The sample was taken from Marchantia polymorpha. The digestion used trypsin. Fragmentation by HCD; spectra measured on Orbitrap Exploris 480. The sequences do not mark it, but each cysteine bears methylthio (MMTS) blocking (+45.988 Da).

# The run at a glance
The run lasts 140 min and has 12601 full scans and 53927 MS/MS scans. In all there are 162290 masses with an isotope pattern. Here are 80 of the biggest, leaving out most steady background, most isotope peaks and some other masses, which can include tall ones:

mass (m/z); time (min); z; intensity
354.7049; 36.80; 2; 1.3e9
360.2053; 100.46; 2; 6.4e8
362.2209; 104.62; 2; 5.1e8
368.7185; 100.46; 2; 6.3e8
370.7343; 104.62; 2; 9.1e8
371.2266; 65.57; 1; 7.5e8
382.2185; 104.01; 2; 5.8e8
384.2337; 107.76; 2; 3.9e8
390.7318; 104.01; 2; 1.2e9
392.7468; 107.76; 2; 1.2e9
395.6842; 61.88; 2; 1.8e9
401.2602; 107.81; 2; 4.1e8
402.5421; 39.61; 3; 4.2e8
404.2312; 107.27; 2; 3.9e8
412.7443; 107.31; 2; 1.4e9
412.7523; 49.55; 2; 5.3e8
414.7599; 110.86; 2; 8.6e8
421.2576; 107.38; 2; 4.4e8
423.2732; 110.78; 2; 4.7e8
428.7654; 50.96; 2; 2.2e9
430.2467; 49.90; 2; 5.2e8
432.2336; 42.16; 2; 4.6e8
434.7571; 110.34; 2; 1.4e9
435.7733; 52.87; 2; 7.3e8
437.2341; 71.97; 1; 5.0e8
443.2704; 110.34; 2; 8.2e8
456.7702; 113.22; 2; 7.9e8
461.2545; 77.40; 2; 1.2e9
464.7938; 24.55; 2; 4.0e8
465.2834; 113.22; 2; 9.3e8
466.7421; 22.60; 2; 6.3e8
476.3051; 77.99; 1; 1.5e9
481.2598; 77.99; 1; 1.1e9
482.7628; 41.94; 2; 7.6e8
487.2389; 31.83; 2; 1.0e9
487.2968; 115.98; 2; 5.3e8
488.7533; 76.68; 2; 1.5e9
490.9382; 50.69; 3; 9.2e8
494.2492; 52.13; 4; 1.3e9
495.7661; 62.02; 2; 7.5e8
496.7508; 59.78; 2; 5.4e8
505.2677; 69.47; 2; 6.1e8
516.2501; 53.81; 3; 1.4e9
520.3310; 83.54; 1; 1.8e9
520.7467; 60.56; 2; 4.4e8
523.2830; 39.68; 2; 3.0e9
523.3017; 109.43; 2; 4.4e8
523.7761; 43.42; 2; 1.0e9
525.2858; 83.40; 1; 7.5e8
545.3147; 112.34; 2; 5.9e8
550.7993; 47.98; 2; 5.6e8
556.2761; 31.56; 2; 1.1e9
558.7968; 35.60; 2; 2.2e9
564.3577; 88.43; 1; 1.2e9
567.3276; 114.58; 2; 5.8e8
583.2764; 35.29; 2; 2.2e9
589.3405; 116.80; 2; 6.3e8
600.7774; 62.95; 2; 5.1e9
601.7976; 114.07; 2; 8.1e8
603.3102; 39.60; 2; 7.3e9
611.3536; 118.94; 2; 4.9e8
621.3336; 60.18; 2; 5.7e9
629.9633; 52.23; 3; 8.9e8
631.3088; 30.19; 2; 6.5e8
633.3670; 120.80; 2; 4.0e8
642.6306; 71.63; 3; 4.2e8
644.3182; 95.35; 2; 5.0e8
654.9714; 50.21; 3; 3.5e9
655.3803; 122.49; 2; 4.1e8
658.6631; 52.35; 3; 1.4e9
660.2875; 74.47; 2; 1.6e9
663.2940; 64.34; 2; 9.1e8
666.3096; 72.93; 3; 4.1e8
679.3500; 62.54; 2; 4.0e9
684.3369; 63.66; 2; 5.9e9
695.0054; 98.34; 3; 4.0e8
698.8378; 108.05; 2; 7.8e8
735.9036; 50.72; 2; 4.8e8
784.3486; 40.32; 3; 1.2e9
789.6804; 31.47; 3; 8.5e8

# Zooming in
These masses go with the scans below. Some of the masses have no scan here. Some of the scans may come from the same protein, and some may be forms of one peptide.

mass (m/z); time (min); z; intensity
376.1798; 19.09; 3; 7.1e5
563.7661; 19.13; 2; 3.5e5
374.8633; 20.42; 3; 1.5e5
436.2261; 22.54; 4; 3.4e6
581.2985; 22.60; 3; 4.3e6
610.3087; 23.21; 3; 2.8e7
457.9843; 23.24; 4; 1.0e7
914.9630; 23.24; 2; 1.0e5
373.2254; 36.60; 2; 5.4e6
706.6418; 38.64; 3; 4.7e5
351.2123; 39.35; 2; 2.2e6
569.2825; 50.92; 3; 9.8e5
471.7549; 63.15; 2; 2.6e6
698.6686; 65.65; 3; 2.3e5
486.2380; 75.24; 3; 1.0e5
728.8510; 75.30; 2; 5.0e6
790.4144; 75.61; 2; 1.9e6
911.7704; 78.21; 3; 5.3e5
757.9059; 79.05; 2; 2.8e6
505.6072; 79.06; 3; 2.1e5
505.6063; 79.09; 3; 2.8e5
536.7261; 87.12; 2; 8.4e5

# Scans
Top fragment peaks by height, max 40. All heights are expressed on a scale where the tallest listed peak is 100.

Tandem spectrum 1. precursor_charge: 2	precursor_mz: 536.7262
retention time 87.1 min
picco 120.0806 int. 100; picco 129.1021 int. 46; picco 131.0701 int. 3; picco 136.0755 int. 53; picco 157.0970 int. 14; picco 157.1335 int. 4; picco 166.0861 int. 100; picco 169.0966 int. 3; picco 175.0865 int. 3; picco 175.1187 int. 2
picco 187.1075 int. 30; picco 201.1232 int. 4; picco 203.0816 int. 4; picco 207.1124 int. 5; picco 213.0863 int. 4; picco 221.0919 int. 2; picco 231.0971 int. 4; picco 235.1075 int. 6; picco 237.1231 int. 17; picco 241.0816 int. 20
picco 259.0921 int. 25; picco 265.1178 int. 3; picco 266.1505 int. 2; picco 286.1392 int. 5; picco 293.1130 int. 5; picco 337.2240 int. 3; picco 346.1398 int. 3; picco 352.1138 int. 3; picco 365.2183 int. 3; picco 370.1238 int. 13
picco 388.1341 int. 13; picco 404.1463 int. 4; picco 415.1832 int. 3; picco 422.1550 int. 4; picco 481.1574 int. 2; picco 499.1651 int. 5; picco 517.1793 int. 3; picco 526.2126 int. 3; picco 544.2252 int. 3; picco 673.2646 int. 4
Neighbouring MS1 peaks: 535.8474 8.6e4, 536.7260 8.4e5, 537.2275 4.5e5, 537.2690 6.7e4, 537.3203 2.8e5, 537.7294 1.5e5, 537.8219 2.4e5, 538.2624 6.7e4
What it could be:
1. GVEEEEYAF: 99%
Source protein: Uncharacterized protein (AXG93_1712s1150, A0A176VYW6)
Annotation:
  120.08 F immonium
  129.10 a2
  136.08 Y immonium
  157.10 b2
  166.09 y1
  207.11 YA-28 internal
  231.10 EE-28 internal
  235.11 YA internal
  237.12 y2
  241.08 EE-18 internal
  259.09 EE internal
  265.12 EY-28 internal
  286.14 b3
  293.11 EY internal
  370.12 EEE-18 internal
  388.13 EEE internal
  404.15 EEY-18 internal
  415.18 b4
  422.16 EEY internal
  517.18 EEEE internal
  526.21 b5-18
  544.23 b5
  673.26 b6

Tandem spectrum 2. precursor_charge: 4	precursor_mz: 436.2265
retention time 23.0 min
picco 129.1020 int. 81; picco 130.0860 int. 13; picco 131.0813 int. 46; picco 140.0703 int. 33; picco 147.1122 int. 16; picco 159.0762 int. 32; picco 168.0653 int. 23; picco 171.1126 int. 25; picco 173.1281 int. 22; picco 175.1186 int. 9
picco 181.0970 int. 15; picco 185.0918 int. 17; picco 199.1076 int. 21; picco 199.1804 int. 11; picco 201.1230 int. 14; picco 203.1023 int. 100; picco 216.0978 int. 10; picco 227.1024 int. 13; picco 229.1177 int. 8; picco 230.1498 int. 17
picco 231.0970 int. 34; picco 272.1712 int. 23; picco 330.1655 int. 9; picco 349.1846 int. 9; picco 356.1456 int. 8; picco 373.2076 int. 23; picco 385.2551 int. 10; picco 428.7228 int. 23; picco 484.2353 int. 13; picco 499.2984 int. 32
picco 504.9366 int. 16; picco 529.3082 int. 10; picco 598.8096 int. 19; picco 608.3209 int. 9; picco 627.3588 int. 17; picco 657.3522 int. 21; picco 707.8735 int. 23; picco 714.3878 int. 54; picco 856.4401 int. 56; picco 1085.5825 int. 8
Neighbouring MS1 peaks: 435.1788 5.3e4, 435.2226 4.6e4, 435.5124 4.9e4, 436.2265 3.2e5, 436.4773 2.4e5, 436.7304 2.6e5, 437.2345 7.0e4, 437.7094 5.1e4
What it could be:
1. TEPTVETKPEEKPEK: 99%
Source protein: H15 domain-containing protein (AXG93_1855s1010, A0A176VLP1)
Annotation:
  129.10 y1-18
  130.09 y1-17
  147.11 y1
  203.10 a2
  231.10 b2
  330.17 TVE internal
  356.15 PEE internal
  373.21 y3
  428.72 y7(2+)
  598.81 y10-18(2+)
  657.35 y11(2+)
  707.87 y12(2+)
  856.44 y7
  1085.58 y9

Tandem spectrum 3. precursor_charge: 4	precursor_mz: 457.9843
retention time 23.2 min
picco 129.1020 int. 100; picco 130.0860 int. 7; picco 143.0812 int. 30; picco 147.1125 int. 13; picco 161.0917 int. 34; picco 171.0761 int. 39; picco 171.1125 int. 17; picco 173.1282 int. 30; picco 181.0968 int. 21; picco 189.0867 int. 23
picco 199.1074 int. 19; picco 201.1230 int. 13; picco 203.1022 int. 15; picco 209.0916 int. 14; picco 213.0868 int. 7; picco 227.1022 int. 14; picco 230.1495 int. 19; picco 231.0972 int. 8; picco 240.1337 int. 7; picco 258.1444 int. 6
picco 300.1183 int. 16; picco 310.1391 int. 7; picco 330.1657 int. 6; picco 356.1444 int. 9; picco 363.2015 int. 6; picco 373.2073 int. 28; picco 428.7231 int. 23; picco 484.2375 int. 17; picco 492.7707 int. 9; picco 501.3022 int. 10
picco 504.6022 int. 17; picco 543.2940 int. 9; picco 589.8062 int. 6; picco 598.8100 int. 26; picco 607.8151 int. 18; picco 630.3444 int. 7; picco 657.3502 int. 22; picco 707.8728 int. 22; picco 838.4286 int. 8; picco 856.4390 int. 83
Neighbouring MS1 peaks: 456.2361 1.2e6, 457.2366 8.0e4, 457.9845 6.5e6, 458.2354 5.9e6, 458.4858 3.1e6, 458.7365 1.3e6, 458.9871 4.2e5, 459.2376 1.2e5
Against scan 2, this peptide measures about 87.03 Da heavier. Shared peaks include that scan's y1, y3, y7, y7(2+), y11(2+) and y12(2+).
What it could be:
1. STEPTVETKPEEKPEK: 99%
Source protein: H15 domain-containing protein (AXG93_1855s1010, A0A176VLP1)
Annotation:
  129.10 y1-18
  130.09 y1-17
  147.11 y1
  161.09 a2
  171.08 b2-18
  171.11 PT-28 internal
  173.13 TV-28 internal
  181.10 PT-18 internal
  189.09 b2
  199.11 PT internal
  201.12 TV internal
  203.10 TE-28 internal
  209.09 EP-18 internal
  213.09 TE-18 internal
  227.10 EP internal
  230.15 TK internal
  231.10 TE internal
  258.14 y2-18
  300.12 b3-18
  330.17 TVE internal
  356.14 PEE internal
  373.21 y3
  428.72 y7(2+)
  484.24 KPEE internal
  492.77 y8(2+)
  501.30 y4
  504.60 y13(3+)
  543.29 y9(2+)
  598.81 y10-18(2+)
  607.82 y10(2+)
  630.34 y5
  657.35 y11(2+)
  707.87 y12(2+)
  838.43 y7-18
  856.44 y7

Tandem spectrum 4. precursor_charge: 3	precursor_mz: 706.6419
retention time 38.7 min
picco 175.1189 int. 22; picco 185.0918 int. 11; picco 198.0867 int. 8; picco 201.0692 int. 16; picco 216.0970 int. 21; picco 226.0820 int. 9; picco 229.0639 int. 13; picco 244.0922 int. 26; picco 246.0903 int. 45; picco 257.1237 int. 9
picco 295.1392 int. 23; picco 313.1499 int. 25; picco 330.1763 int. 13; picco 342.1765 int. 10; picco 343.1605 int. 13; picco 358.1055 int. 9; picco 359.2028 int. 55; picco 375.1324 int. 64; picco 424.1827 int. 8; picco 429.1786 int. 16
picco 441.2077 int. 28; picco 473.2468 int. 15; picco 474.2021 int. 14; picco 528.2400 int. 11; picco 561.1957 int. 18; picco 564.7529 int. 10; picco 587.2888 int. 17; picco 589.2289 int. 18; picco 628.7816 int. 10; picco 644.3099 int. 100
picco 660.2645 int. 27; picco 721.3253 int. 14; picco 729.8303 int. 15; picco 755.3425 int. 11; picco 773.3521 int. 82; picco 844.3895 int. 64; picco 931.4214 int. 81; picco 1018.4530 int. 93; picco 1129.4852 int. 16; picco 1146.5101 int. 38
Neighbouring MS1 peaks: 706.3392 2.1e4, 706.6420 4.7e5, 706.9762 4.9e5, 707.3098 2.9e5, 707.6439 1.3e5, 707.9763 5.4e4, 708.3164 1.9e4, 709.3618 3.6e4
What it could be:
1. MNEVDAPSQQSSAEGNNPSR: 99%
Source protein: Conserved oligomeric Golgi complex subunit 8 (AXG93_4413s1060, A0A176W1I7)
Annotation:
  175.12 y1
  185.09 PS internal
  198.09 SQ-18 internal
  216.10 SQ internal
  226.08 NE-18 internal
  229.06 b2-17
  244.09 NE internal
  246.09 b2
  257.12 QQ internal
  295.14 PSQ-18 internal
  313.15 PSQ internal
  342.18 y3-17
  343.16 NEV internal
  358.11 b3-17
  359.20 y3
  375.13 b3
  441.21 PSQQ internal
  473.25 y4
  474.20 b4
  528.24 PSQQS internal
  564.75 y11-18(2+)
  587.29 y5
  589.23 b5
  628.78 y12-18(2+)
  644.31 y6
  660.26 b6
  729.83 y14(2+)
  755.34 y7-18
  773.35 y7
  844.39 y8
  931.42 y9
  1018.45 y10
  1129.49 y11-17
  1146.51 y11

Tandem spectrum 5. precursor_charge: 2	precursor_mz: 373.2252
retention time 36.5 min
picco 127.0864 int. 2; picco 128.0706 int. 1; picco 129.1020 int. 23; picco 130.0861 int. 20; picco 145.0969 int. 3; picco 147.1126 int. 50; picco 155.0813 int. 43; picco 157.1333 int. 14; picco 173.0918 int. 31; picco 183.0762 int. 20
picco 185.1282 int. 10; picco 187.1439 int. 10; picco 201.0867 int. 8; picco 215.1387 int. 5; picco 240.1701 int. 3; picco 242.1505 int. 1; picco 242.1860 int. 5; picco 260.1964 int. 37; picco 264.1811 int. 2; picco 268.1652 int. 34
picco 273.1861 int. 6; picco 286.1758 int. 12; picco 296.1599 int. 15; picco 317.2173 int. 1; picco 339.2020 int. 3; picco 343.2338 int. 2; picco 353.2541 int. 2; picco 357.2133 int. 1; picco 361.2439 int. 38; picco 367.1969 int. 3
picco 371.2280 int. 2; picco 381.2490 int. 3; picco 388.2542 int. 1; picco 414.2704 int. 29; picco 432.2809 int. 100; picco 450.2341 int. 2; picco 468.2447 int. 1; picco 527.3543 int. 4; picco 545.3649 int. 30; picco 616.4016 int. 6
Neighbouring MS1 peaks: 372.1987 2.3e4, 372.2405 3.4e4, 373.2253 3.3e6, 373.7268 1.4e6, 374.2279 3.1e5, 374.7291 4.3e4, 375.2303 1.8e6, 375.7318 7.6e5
What it could be:
1. EAIATLK: 80%
2. EAIATIK: 15%
Source protein: H15 domain-containing protein (AXG93_1855s1010, A0A176VLP1)
Annotation for the leading candidate:
  129.10 y1-18
  130.09 y1-17
  147.11 y1
  157.13 AI-28 internal
  173.09 a2
  183.08 b2-18
  185.13 AI internal
  187.14 TL-28 internal
  201.09 b2
  215.14 TL internal
  242.19 y2-18
  260.20 y2
  264.18 y5-18(2+)
  273.19 y5(2+)
  286.18 a3
  296.16 b3-18
  343.23 y3-18
  357.21 AIAT internal
  361.24 y3
  367.20 b4-18
  414.27 y4-18
  432.28 y4
  468.24 b5-18
  527.35 y5-18
  545.36 y5
  616.40 y6

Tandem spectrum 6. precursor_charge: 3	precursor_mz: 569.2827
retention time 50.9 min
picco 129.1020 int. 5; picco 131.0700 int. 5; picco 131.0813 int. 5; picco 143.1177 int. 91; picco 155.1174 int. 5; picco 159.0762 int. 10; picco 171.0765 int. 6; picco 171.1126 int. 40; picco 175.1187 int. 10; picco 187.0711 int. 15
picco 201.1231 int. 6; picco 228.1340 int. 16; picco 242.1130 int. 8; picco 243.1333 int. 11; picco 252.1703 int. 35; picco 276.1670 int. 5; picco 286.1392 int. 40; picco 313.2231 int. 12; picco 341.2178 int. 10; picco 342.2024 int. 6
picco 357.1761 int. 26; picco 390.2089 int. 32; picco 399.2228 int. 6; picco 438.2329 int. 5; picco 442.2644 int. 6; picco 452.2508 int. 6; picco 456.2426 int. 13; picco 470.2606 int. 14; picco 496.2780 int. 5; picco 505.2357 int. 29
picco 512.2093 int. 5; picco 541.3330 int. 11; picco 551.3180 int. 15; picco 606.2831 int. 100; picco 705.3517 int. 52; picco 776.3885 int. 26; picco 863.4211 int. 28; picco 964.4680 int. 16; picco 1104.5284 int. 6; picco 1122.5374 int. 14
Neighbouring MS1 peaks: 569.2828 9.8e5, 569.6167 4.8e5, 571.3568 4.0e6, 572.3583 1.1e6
What it could be:
1. AVDAVQGTTSAVTDNTR: 99%
Source protein: Conserved oligomeric Golgi complex subunit 8 (AXG93_4413s1060, A0A176W1I7)
Annotation:
  131.08 GT-28 internal
  143.12 a2
  159.08 GT internal
  171.11 b2
  175.12 y1
  187.07 DA internal
  201.12 VT internal
  228.13 VQ internal
  276.17 y2
  286.14 b3
  357.18 b4
  390.21 y3
  438.23 b5-18
  456.24 b5
  505.24 y4
  606.28 y5
  705.35 y6
  776.39 y7
  863.42 y8
  964.47 y9
  1104.53 y11-18
  1122.54 y11

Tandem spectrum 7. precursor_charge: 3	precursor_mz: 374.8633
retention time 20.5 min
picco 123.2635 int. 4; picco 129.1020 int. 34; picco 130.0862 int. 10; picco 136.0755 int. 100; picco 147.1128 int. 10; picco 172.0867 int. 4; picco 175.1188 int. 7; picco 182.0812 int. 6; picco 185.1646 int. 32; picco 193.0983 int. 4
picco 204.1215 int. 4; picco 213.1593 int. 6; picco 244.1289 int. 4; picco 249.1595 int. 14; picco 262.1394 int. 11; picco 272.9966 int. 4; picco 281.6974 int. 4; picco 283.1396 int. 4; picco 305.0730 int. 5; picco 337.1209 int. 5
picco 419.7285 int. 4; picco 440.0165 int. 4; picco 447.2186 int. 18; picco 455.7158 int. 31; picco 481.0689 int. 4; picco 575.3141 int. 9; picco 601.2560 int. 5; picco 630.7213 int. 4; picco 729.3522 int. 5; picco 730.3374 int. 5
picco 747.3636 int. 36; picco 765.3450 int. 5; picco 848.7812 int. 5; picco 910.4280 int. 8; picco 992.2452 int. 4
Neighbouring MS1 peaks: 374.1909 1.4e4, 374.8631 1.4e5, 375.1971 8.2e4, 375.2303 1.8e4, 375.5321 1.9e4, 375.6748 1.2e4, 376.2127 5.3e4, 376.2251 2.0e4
What it could be:
1. VLYGDKGQDK: 99%
Source protein: ATP-dependent Clp protease proteolytic subunit (AXG93_3016s1370, A0A176WDB7)
Annotation:
  129.10 y1-18
  130.09 y1-17
  136.08 Y immonium
  147.11 y1
  185.16 a2
  213.16 b2
  244.13 y2-18
  262.14 y2
  447.22 y4
  455.72 y8(2+)
  575.31 y5
  729.35 y7-18
  730.34 y7-17
  747.36 y7
  910.43 y8

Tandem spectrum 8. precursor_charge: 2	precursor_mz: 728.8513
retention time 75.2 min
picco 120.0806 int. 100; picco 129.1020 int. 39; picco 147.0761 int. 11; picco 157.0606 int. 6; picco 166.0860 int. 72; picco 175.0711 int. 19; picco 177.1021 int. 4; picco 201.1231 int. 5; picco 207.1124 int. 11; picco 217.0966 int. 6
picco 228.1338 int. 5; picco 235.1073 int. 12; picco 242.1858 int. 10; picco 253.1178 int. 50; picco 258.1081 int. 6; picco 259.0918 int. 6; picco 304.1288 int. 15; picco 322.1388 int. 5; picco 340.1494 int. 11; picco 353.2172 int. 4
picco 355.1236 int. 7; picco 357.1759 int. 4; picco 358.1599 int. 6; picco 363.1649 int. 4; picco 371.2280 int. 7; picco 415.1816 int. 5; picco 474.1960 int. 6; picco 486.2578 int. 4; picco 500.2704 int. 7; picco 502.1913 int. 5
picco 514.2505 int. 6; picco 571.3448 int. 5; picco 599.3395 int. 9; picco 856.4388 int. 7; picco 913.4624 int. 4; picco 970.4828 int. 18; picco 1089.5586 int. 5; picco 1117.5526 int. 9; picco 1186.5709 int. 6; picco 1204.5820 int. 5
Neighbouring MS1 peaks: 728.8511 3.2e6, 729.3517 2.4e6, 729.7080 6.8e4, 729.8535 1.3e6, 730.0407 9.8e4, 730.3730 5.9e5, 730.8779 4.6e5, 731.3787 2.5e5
What it could be:
1. LKEEVQEGGFSSF: 99%
Source protein: Uncharacterized protein (AXG93_1712s1150, A0A176VYW6)
Annotation:
  120.08 F immonium
  147.08 SS-28 internal
  157.06 SS-18 internal
  166.09 y1
  175.07 SS internal
  228.13 VQ internal
  235.11 y2-18
  242.19 b2
  253.12 y2
  258.11 QE internal
  259.09 EE internal
  322.14 y3-18
  340.15 y3
  353.22 b3-18
  357.18 EVQ internal
  358.16 EEV internal
  371.23 b3
  486.26 KEEV internal
  500.27 b4
  571.34 a5
  599.34 b5
  856.44 b7
  913.46 b8
  970.48 b9
  1089.56 a10
  1117.55 b10
  1186.57 b11-18
  1204.58 b11

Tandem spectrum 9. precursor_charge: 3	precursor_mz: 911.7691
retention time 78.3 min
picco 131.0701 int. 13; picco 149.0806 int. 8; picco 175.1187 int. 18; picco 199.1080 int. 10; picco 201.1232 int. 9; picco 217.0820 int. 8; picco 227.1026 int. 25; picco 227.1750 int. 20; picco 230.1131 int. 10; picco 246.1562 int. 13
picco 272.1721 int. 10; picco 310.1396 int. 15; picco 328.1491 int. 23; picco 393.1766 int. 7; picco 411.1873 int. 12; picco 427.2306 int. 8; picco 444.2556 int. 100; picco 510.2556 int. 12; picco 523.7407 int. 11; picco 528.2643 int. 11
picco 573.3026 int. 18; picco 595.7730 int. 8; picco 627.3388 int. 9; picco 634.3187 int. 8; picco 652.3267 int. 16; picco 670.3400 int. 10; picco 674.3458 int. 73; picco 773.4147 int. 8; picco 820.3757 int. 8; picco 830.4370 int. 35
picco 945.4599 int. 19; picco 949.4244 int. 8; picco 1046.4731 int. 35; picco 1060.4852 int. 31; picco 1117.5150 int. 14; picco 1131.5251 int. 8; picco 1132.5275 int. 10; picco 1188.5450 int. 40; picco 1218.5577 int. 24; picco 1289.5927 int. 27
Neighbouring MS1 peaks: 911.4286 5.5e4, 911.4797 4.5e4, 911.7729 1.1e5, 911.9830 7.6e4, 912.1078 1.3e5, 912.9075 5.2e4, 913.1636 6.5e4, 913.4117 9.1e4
What it could be:
1. AAPETTVVETVDTQTGADDGVTEPATR isolated at M+2: 90%
Source protein: Uncharacterized protein (AXG93_3751s1060, A0A176W0X1)
Annotation:
  175.12 y1
  199.11 PE-28 internal
  201.12 TV internal
  217.08 DT internal
  227.10 PE internal
  230.11 TQ internal
  310.14 PET-18 internal
  328.15 PET internal
  427.23 y4-17
  444.26 y4
  528.26 PETTV internal
  573.30 y5
  652.33 b7-18
  670.34 b7
  674.35 y6
  773.41 y7
  830.44 y8
  945.46 y9
  1060.49 y10
  1131.53 y11
  1132.53 y11+i
  1188.55 y12
  1289.59 y13

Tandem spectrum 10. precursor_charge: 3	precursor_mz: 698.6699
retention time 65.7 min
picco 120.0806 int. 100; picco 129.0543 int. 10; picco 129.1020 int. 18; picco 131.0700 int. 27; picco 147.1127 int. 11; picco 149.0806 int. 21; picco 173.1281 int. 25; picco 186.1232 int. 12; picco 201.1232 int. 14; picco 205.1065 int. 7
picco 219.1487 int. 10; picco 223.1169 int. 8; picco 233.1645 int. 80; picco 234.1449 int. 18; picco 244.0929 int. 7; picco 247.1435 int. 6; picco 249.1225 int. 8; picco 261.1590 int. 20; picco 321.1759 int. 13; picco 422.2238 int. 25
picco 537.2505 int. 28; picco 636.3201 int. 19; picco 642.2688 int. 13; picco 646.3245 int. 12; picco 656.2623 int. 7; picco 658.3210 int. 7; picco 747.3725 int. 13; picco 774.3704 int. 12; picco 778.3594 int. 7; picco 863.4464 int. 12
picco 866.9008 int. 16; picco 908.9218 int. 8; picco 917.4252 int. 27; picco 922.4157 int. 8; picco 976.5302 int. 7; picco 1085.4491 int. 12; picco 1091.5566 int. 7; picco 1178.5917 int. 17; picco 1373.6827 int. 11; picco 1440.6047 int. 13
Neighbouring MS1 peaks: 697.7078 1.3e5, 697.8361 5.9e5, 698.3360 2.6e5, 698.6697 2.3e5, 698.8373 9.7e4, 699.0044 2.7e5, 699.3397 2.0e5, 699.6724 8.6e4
What it could be:
1. LFTGESSGHSDINIVDTSSK: 99%
Source protein: Cas1p 10 TM acyl transferase domain-containing protein (Mp_4g12400, A0AAF6B958)
Annotation:
  120.08 F immonium
  129.10 y1-18
  147.11 y1
  233.16 a2
  234.14 y2
  249.12 FT internal
  261.16 b2
  321.18 y3
  422.22 y4
  537.25 y5
  636.32 y6
  658.32 y12(2+)
  863.45 y8
  866.90 y17(2+)
  917.43 y18(2+)
  922.42 b18-17(2+)
  976.53 y9
  1091.56 y10
  1178.59 y11

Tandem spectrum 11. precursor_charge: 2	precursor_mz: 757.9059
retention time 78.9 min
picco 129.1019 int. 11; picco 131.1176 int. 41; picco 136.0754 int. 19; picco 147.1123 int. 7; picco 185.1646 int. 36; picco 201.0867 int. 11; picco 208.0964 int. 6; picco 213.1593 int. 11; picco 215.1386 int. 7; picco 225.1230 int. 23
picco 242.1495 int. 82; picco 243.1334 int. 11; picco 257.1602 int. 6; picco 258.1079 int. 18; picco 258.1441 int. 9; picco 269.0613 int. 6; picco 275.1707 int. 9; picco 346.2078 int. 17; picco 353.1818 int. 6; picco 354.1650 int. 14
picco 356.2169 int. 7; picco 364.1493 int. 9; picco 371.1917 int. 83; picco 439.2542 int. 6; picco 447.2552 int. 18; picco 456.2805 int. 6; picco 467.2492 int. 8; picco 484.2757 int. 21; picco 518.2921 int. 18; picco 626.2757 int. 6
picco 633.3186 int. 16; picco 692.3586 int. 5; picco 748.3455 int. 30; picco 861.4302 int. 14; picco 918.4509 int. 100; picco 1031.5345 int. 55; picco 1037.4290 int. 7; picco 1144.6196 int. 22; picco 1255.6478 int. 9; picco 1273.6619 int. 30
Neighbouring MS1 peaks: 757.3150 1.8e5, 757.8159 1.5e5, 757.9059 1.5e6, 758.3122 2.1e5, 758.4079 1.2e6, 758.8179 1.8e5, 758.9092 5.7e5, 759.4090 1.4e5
What it could be:
1. LQELLGIDDATAQK: 99%
Source protein: Uncharacterized protein (AXG93_1712s1150, A0A176VYW6)
Annotation:
  129.10 y1-18
  147.11 y1
  215.14 EL-28 internal
  225.12 b2-17
  242.15 b2
  243.13 EL internal
  257.16 y2-18
  258.11 QE internal
  258.14 y2-17
  275.17 y2
  346.21 y3
  353.18 b3-18
  354.17 b3-17
  356.22 ELL internal
  371.19 b3
  447.26 y4
  456.28 a4
  467.25 b4-17
  484.28 b4
  518.29 y5
  633.32 y6
  692.36 y13-18(2+)
  748.35 y7
  861.43 y8
  918.45 y9
  1031.53 y10
  1144.62 y11
  1255.65 y12-18
  1273.66 y12

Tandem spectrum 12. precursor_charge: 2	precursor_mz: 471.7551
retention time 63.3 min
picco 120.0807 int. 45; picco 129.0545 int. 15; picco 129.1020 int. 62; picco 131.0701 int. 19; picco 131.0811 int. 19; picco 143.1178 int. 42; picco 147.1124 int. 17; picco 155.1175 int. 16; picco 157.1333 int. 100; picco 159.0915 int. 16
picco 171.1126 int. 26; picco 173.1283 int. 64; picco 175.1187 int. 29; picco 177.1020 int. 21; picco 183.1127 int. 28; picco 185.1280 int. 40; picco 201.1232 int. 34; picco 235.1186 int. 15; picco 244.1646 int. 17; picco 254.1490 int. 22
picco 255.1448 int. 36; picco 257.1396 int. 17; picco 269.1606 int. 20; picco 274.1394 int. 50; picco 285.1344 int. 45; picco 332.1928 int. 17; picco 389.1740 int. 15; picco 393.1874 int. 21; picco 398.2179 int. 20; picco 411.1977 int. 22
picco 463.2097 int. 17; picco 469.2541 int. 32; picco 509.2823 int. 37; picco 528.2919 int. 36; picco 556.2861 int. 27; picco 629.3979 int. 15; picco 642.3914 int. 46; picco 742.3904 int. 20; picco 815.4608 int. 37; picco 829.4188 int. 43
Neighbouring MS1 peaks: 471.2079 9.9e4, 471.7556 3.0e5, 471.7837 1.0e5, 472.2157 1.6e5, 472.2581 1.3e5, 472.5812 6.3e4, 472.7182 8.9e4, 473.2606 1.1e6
What it could be:
1. LSAIFHPSA: 98%
Source protein: Uncharacterized protein (AXG93_3751s1060, A0A176W0X1)
Annotation:
  120.08 F immonium
  173.13 a2
  183.11 b2-18
  201.12 b2
  244.16 a3
  254.15 b3-18
  274.14 y3
  393.19 y4-18
  398.22 IFH internal
  411.20 y4
  469.25 AIFH internal
  742.39 y7
  829.42 y8

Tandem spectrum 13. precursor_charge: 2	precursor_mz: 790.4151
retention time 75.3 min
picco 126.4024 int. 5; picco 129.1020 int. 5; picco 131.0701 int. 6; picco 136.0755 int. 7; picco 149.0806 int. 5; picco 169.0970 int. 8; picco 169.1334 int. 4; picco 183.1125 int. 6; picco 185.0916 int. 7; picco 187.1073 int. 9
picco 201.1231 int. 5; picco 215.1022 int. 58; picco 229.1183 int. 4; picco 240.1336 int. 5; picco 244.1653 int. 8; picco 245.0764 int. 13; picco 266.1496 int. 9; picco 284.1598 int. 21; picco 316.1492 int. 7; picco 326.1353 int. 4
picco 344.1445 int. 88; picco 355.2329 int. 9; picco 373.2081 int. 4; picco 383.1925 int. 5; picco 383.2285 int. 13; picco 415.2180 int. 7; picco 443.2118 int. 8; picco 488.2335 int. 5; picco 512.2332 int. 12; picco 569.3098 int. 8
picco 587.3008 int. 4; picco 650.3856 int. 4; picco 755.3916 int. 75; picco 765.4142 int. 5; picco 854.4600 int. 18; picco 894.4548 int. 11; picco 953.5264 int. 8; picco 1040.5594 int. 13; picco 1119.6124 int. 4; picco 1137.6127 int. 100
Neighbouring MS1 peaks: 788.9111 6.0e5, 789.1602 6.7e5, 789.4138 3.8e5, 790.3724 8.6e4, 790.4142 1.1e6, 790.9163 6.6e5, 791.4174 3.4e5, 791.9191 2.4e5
What it could be:
1. VDEVPSVVPAVDEPK: 99%
Source protein: Uncharacterized protein (AXG93_3751s1060, A0A176W0X1)
Annotation:
  129.10 y1-18
  169.10 PA internal
  185.09 PS internal
  187.11 a2
  201.12 EV-28 internal
  215.10 b2
  229.12 EV internal
  244.17 y2
  245.08 DE internal
  266.15 VPS-18 internal
  284.16 VPS internal
  316.15 a3
  326.14 b3-18
  344.14 b3
  373.21 y3
  383.19 PAVD internal
  383.23 VPSV internal
  415.22 a4
  443.21 b4
  488.23 y4
  512.23 PAVDE internal
  569.31 y11(2+)
  587.30 y5
  755.39 y7
  854.46 y8
  953.53 y9
  1040.56 y10
  1137.61 y11

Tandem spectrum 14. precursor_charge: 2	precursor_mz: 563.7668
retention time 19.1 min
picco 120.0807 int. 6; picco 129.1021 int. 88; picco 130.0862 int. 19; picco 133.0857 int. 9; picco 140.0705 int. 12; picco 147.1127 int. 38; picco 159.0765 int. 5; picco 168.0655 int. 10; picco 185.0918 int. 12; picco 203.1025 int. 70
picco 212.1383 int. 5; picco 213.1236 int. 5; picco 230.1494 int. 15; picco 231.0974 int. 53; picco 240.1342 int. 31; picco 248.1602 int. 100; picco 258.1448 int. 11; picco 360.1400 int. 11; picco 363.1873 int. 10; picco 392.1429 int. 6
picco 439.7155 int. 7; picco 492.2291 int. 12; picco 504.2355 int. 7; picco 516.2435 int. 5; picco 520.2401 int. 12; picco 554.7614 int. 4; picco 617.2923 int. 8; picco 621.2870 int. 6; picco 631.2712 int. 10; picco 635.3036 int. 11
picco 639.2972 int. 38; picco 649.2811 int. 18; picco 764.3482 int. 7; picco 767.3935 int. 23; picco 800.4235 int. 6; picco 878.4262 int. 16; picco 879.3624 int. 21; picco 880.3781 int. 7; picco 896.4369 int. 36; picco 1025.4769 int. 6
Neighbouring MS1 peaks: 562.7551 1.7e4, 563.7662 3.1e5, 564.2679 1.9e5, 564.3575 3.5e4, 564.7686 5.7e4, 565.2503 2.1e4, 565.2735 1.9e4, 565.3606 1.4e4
What it could be:
1. TEEKFEDTK: 99%
Source protein: Uncharacterized protein (AXG93_3751s1060, A0A176W0X1)
Annotation:
  120.08 F immonium
  129.10 y1-18
  130.09 y1-17
  147.11 y1
  203.10 a2
  230.15 y2-18
  231.10 b2
  240.13 EK-18 internal
  248.16 y2
  258.14 EK internal
  360.14 b3
  363.19 y3
  392.14 FED internal
  439.72 y7-18(2+)
  492.23 y4
  504.24 y8-18(2+)
  520.24 KFED internal
  554.76 parent-18(2+)
  617.29 b5-18
  621.29 y5-18
  635.30 b5
  639.30 y5
  764.35 b6
  767.39 y6
  878.43 y7-18
  896.44 y7
  1025.48 y8

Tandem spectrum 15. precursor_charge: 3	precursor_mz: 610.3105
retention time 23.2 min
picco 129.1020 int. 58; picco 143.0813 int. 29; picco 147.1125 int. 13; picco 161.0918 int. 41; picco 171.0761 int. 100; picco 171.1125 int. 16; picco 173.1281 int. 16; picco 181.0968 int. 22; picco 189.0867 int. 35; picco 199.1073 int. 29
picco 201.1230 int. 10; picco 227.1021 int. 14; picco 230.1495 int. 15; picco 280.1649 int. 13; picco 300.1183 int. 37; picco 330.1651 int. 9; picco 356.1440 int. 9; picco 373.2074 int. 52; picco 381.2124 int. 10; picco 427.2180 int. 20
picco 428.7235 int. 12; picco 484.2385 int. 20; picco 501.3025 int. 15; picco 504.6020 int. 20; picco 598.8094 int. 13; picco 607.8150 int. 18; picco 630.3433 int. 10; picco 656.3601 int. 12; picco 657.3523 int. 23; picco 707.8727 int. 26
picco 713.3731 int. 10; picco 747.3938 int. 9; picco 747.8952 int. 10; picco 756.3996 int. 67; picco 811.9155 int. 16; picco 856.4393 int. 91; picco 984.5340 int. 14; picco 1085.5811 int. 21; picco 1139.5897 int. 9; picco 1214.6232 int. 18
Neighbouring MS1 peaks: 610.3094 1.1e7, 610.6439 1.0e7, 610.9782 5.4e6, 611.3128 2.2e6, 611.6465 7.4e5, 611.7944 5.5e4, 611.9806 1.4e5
Same neutral mass as scan 3, at another charge and at about the same time. The peaks in common include that scan's y4, y5, y7, y7(2+), y10(2+), y11(2+), y12(2+) and y13(3+).
What it could be:
1. STEPTVETKPEEKPEK: 99%
Source protein: H15 domain-containing protein (AXG93_1855s1010, A0A176VLP1)
Annotation:
  129.10 y1-18
  147.11 y1
  161.09 a2
  171.08 b2-18
  171.11 PT-28 internal
  173.13 TV-28 internal
  181.10 PT-18 internal
  189.09 b2
  199.11 PT internal
  201.12 TV internal
  227.10 EP internal
  230.15 TK internal
  300.12 b3-18
  330.17 TVE internal
  356.14 PEE internal
  373.21 y3
  427.22 EPTV internal
  428.72 y7(2+)
  484.24 KPEE internal
  501.30 y4
  504.60 y13(3+)
  598.81 y10-18(2+)
  607.82 y10(2+)
  630.34 y5
  656.36 PTVETK internal
  657.35 y11(2+)
  707.87 y12(2+)
  747.39 y13-18(2+)
  747.90 y13-18(2+)+i
  756.40 y13(2+)
  811.92 y14-18(2+)
  856.44 y7
  984.53 y8
  1085.58 y9
  1214.62 y10

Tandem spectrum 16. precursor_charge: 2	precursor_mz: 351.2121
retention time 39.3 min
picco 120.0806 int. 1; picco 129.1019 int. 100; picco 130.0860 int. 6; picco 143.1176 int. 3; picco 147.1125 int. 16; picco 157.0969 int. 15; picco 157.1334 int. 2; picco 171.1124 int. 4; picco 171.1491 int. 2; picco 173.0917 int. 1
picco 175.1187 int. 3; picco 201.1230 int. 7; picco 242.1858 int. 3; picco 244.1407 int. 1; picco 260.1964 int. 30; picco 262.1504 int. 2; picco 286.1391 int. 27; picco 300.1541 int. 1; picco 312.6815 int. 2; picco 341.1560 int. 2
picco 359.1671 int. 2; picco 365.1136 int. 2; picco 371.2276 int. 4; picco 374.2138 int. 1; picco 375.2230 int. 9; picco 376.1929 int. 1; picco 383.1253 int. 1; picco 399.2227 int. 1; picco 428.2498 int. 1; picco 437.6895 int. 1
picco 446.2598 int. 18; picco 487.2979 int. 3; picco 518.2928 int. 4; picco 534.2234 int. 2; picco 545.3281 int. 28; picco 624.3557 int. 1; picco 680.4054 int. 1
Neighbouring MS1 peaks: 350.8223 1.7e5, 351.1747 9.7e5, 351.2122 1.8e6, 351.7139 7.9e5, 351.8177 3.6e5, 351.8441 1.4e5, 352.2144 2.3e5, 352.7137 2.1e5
What it could be:
1. GVVADLK: 99%
Source protein: ATP-dependent Clp protease proteolytic subunit (AXG93_3016s1370, A0A176WDB7)
Annotation:
  129.10 a2
  130.09 y1-17
  143.12 VA-28 internal
  147.11 y1
  157.10 b2
  171.11 VA internal
  242.19 y2-18
  260.20 y2
  286.14 VAD internal
  300.15 ADL internal
  375.22 y3
  399.22 VADL internal
  428.25 y4-18
  446.26 y4
  545.33 y5

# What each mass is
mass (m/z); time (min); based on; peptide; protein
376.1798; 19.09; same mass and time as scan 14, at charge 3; TEEKFEDTK; Uncharacterized protein (A0A176W0X1)
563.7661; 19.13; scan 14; TEEKFEDTK; Uncharacterized protein (A0A176W0X1)
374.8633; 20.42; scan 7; VLYGDKGQDK; ATP-dependent Clp protease proteolytic subunit (A0A176WDB7)
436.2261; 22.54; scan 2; TEPTVETKPEEKPEK; H15 domain-containing protein (A0A176VLP1)
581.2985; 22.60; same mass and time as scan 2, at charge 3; TEPTVETKPEEKPEK; H15 domain-containing protein (A0A176VLP1)
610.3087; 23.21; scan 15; STEPTVETKPEEKPEK; H15 domain-containing protein (A0A176VLP1)
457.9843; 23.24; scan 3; STEPTVETKPEEKPEK; H15 domain-containing protein (A0A176VLP1)
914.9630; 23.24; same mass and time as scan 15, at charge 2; STEPTVETKPEEKPEK; H15 domain-containing protein (A0A176VLP1)
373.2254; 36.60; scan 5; EAIATLK (I or L uncertain); H15 domain-containing protein (A0A176VLP1)
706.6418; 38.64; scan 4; MNEVDAPSQQSSAEGNNPSR; Conserved oligomeric Golgi complex subunit 8 (A0A176W1I7)
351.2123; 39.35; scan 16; GVVADLK; ATP-dependent Clp protease proteolytic subunit (A0A176WDB7)
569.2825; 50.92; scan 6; AVDAVQGTTSAVTDNTR; Conserved oligomeric Golgi complex subunit 8 (A0A176W1I7)
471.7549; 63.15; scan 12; LSAIFHPSA; Uncharacterized protein (A0A176W0X1)
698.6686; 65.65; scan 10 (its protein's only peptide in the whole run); LFTGESSGHSDINIVDTSSK; Cas1p 10 TM acyl transferase domain-containing protein (A0AAF6B958) (rests on one peptide)
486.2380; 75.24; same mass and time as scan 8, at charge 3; LKEEVQEGGFSSF; Uncharacterized protein (A0A176VYW6)
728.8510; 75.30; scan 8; LKEEVQEGGFSSF; Uncharacterized protein (A0A176VYW6)
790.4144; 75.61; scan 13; VDEVPSVVPAVDEPK; Uncharacterized protein (A0A176W0X1)
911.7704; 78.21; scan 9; AAPETTVVETVDTQTGADDGVTEPATR isolated at M+2; Uncharacterized protein (A0A176W0X1)
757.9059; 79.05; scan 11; LQELLGIDDATAQK; Uncharacterized protein (A0A176VYW6)
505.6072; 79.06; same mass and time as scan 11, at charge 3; LQELLGIDDATAQK; Uncharacterized protein (A0A176VYW6)
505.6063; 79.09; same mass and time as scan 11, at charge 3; LQELLGIDDATAQK; Uncharacterized protein (A0A176VYW6)
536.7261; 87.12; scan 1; GVEEEEYAF; Uncharacterized protein (A0A176VYW6)

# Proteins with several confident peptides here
- Scans 1, 8 and 11: 3 peptides of Uncharacterized protein (AXG93_1712s1150, A0A176VYW6). These scans cover residues 988-1023 of its 1023 residues.
- Scans 2, 3, 5 and 15: 3 peptides of H15 domain-containing protein (AXG93_1855s1010, A0A176VLP1). These scans cover residues 18-33 and 66-72 of its 299 residues.
- Scans 4 and 6: 2 peptides of Conserved oligomeric Golgi complex subunit 8 (AXG93_4413s1060, A0A176W1I7). These scans cover residues 515-531 and 557-576 of its 588 residues.
- Scans 7 and 16: 2 peptides of ATP-dependent Clp protease proteolytic subunit (AXG93_3016s1370, A0A176WDB7). These scans cover residues 300-316 of its 321 residues.
- Scans 9, 12, 13 and 14: 4 peptides of Uncharacterized protein (AXG93_3751s1060, A0A176W0X1). These scans cover residues 6-20, 44-52, 63-89 and 112-120 of its 120 residues.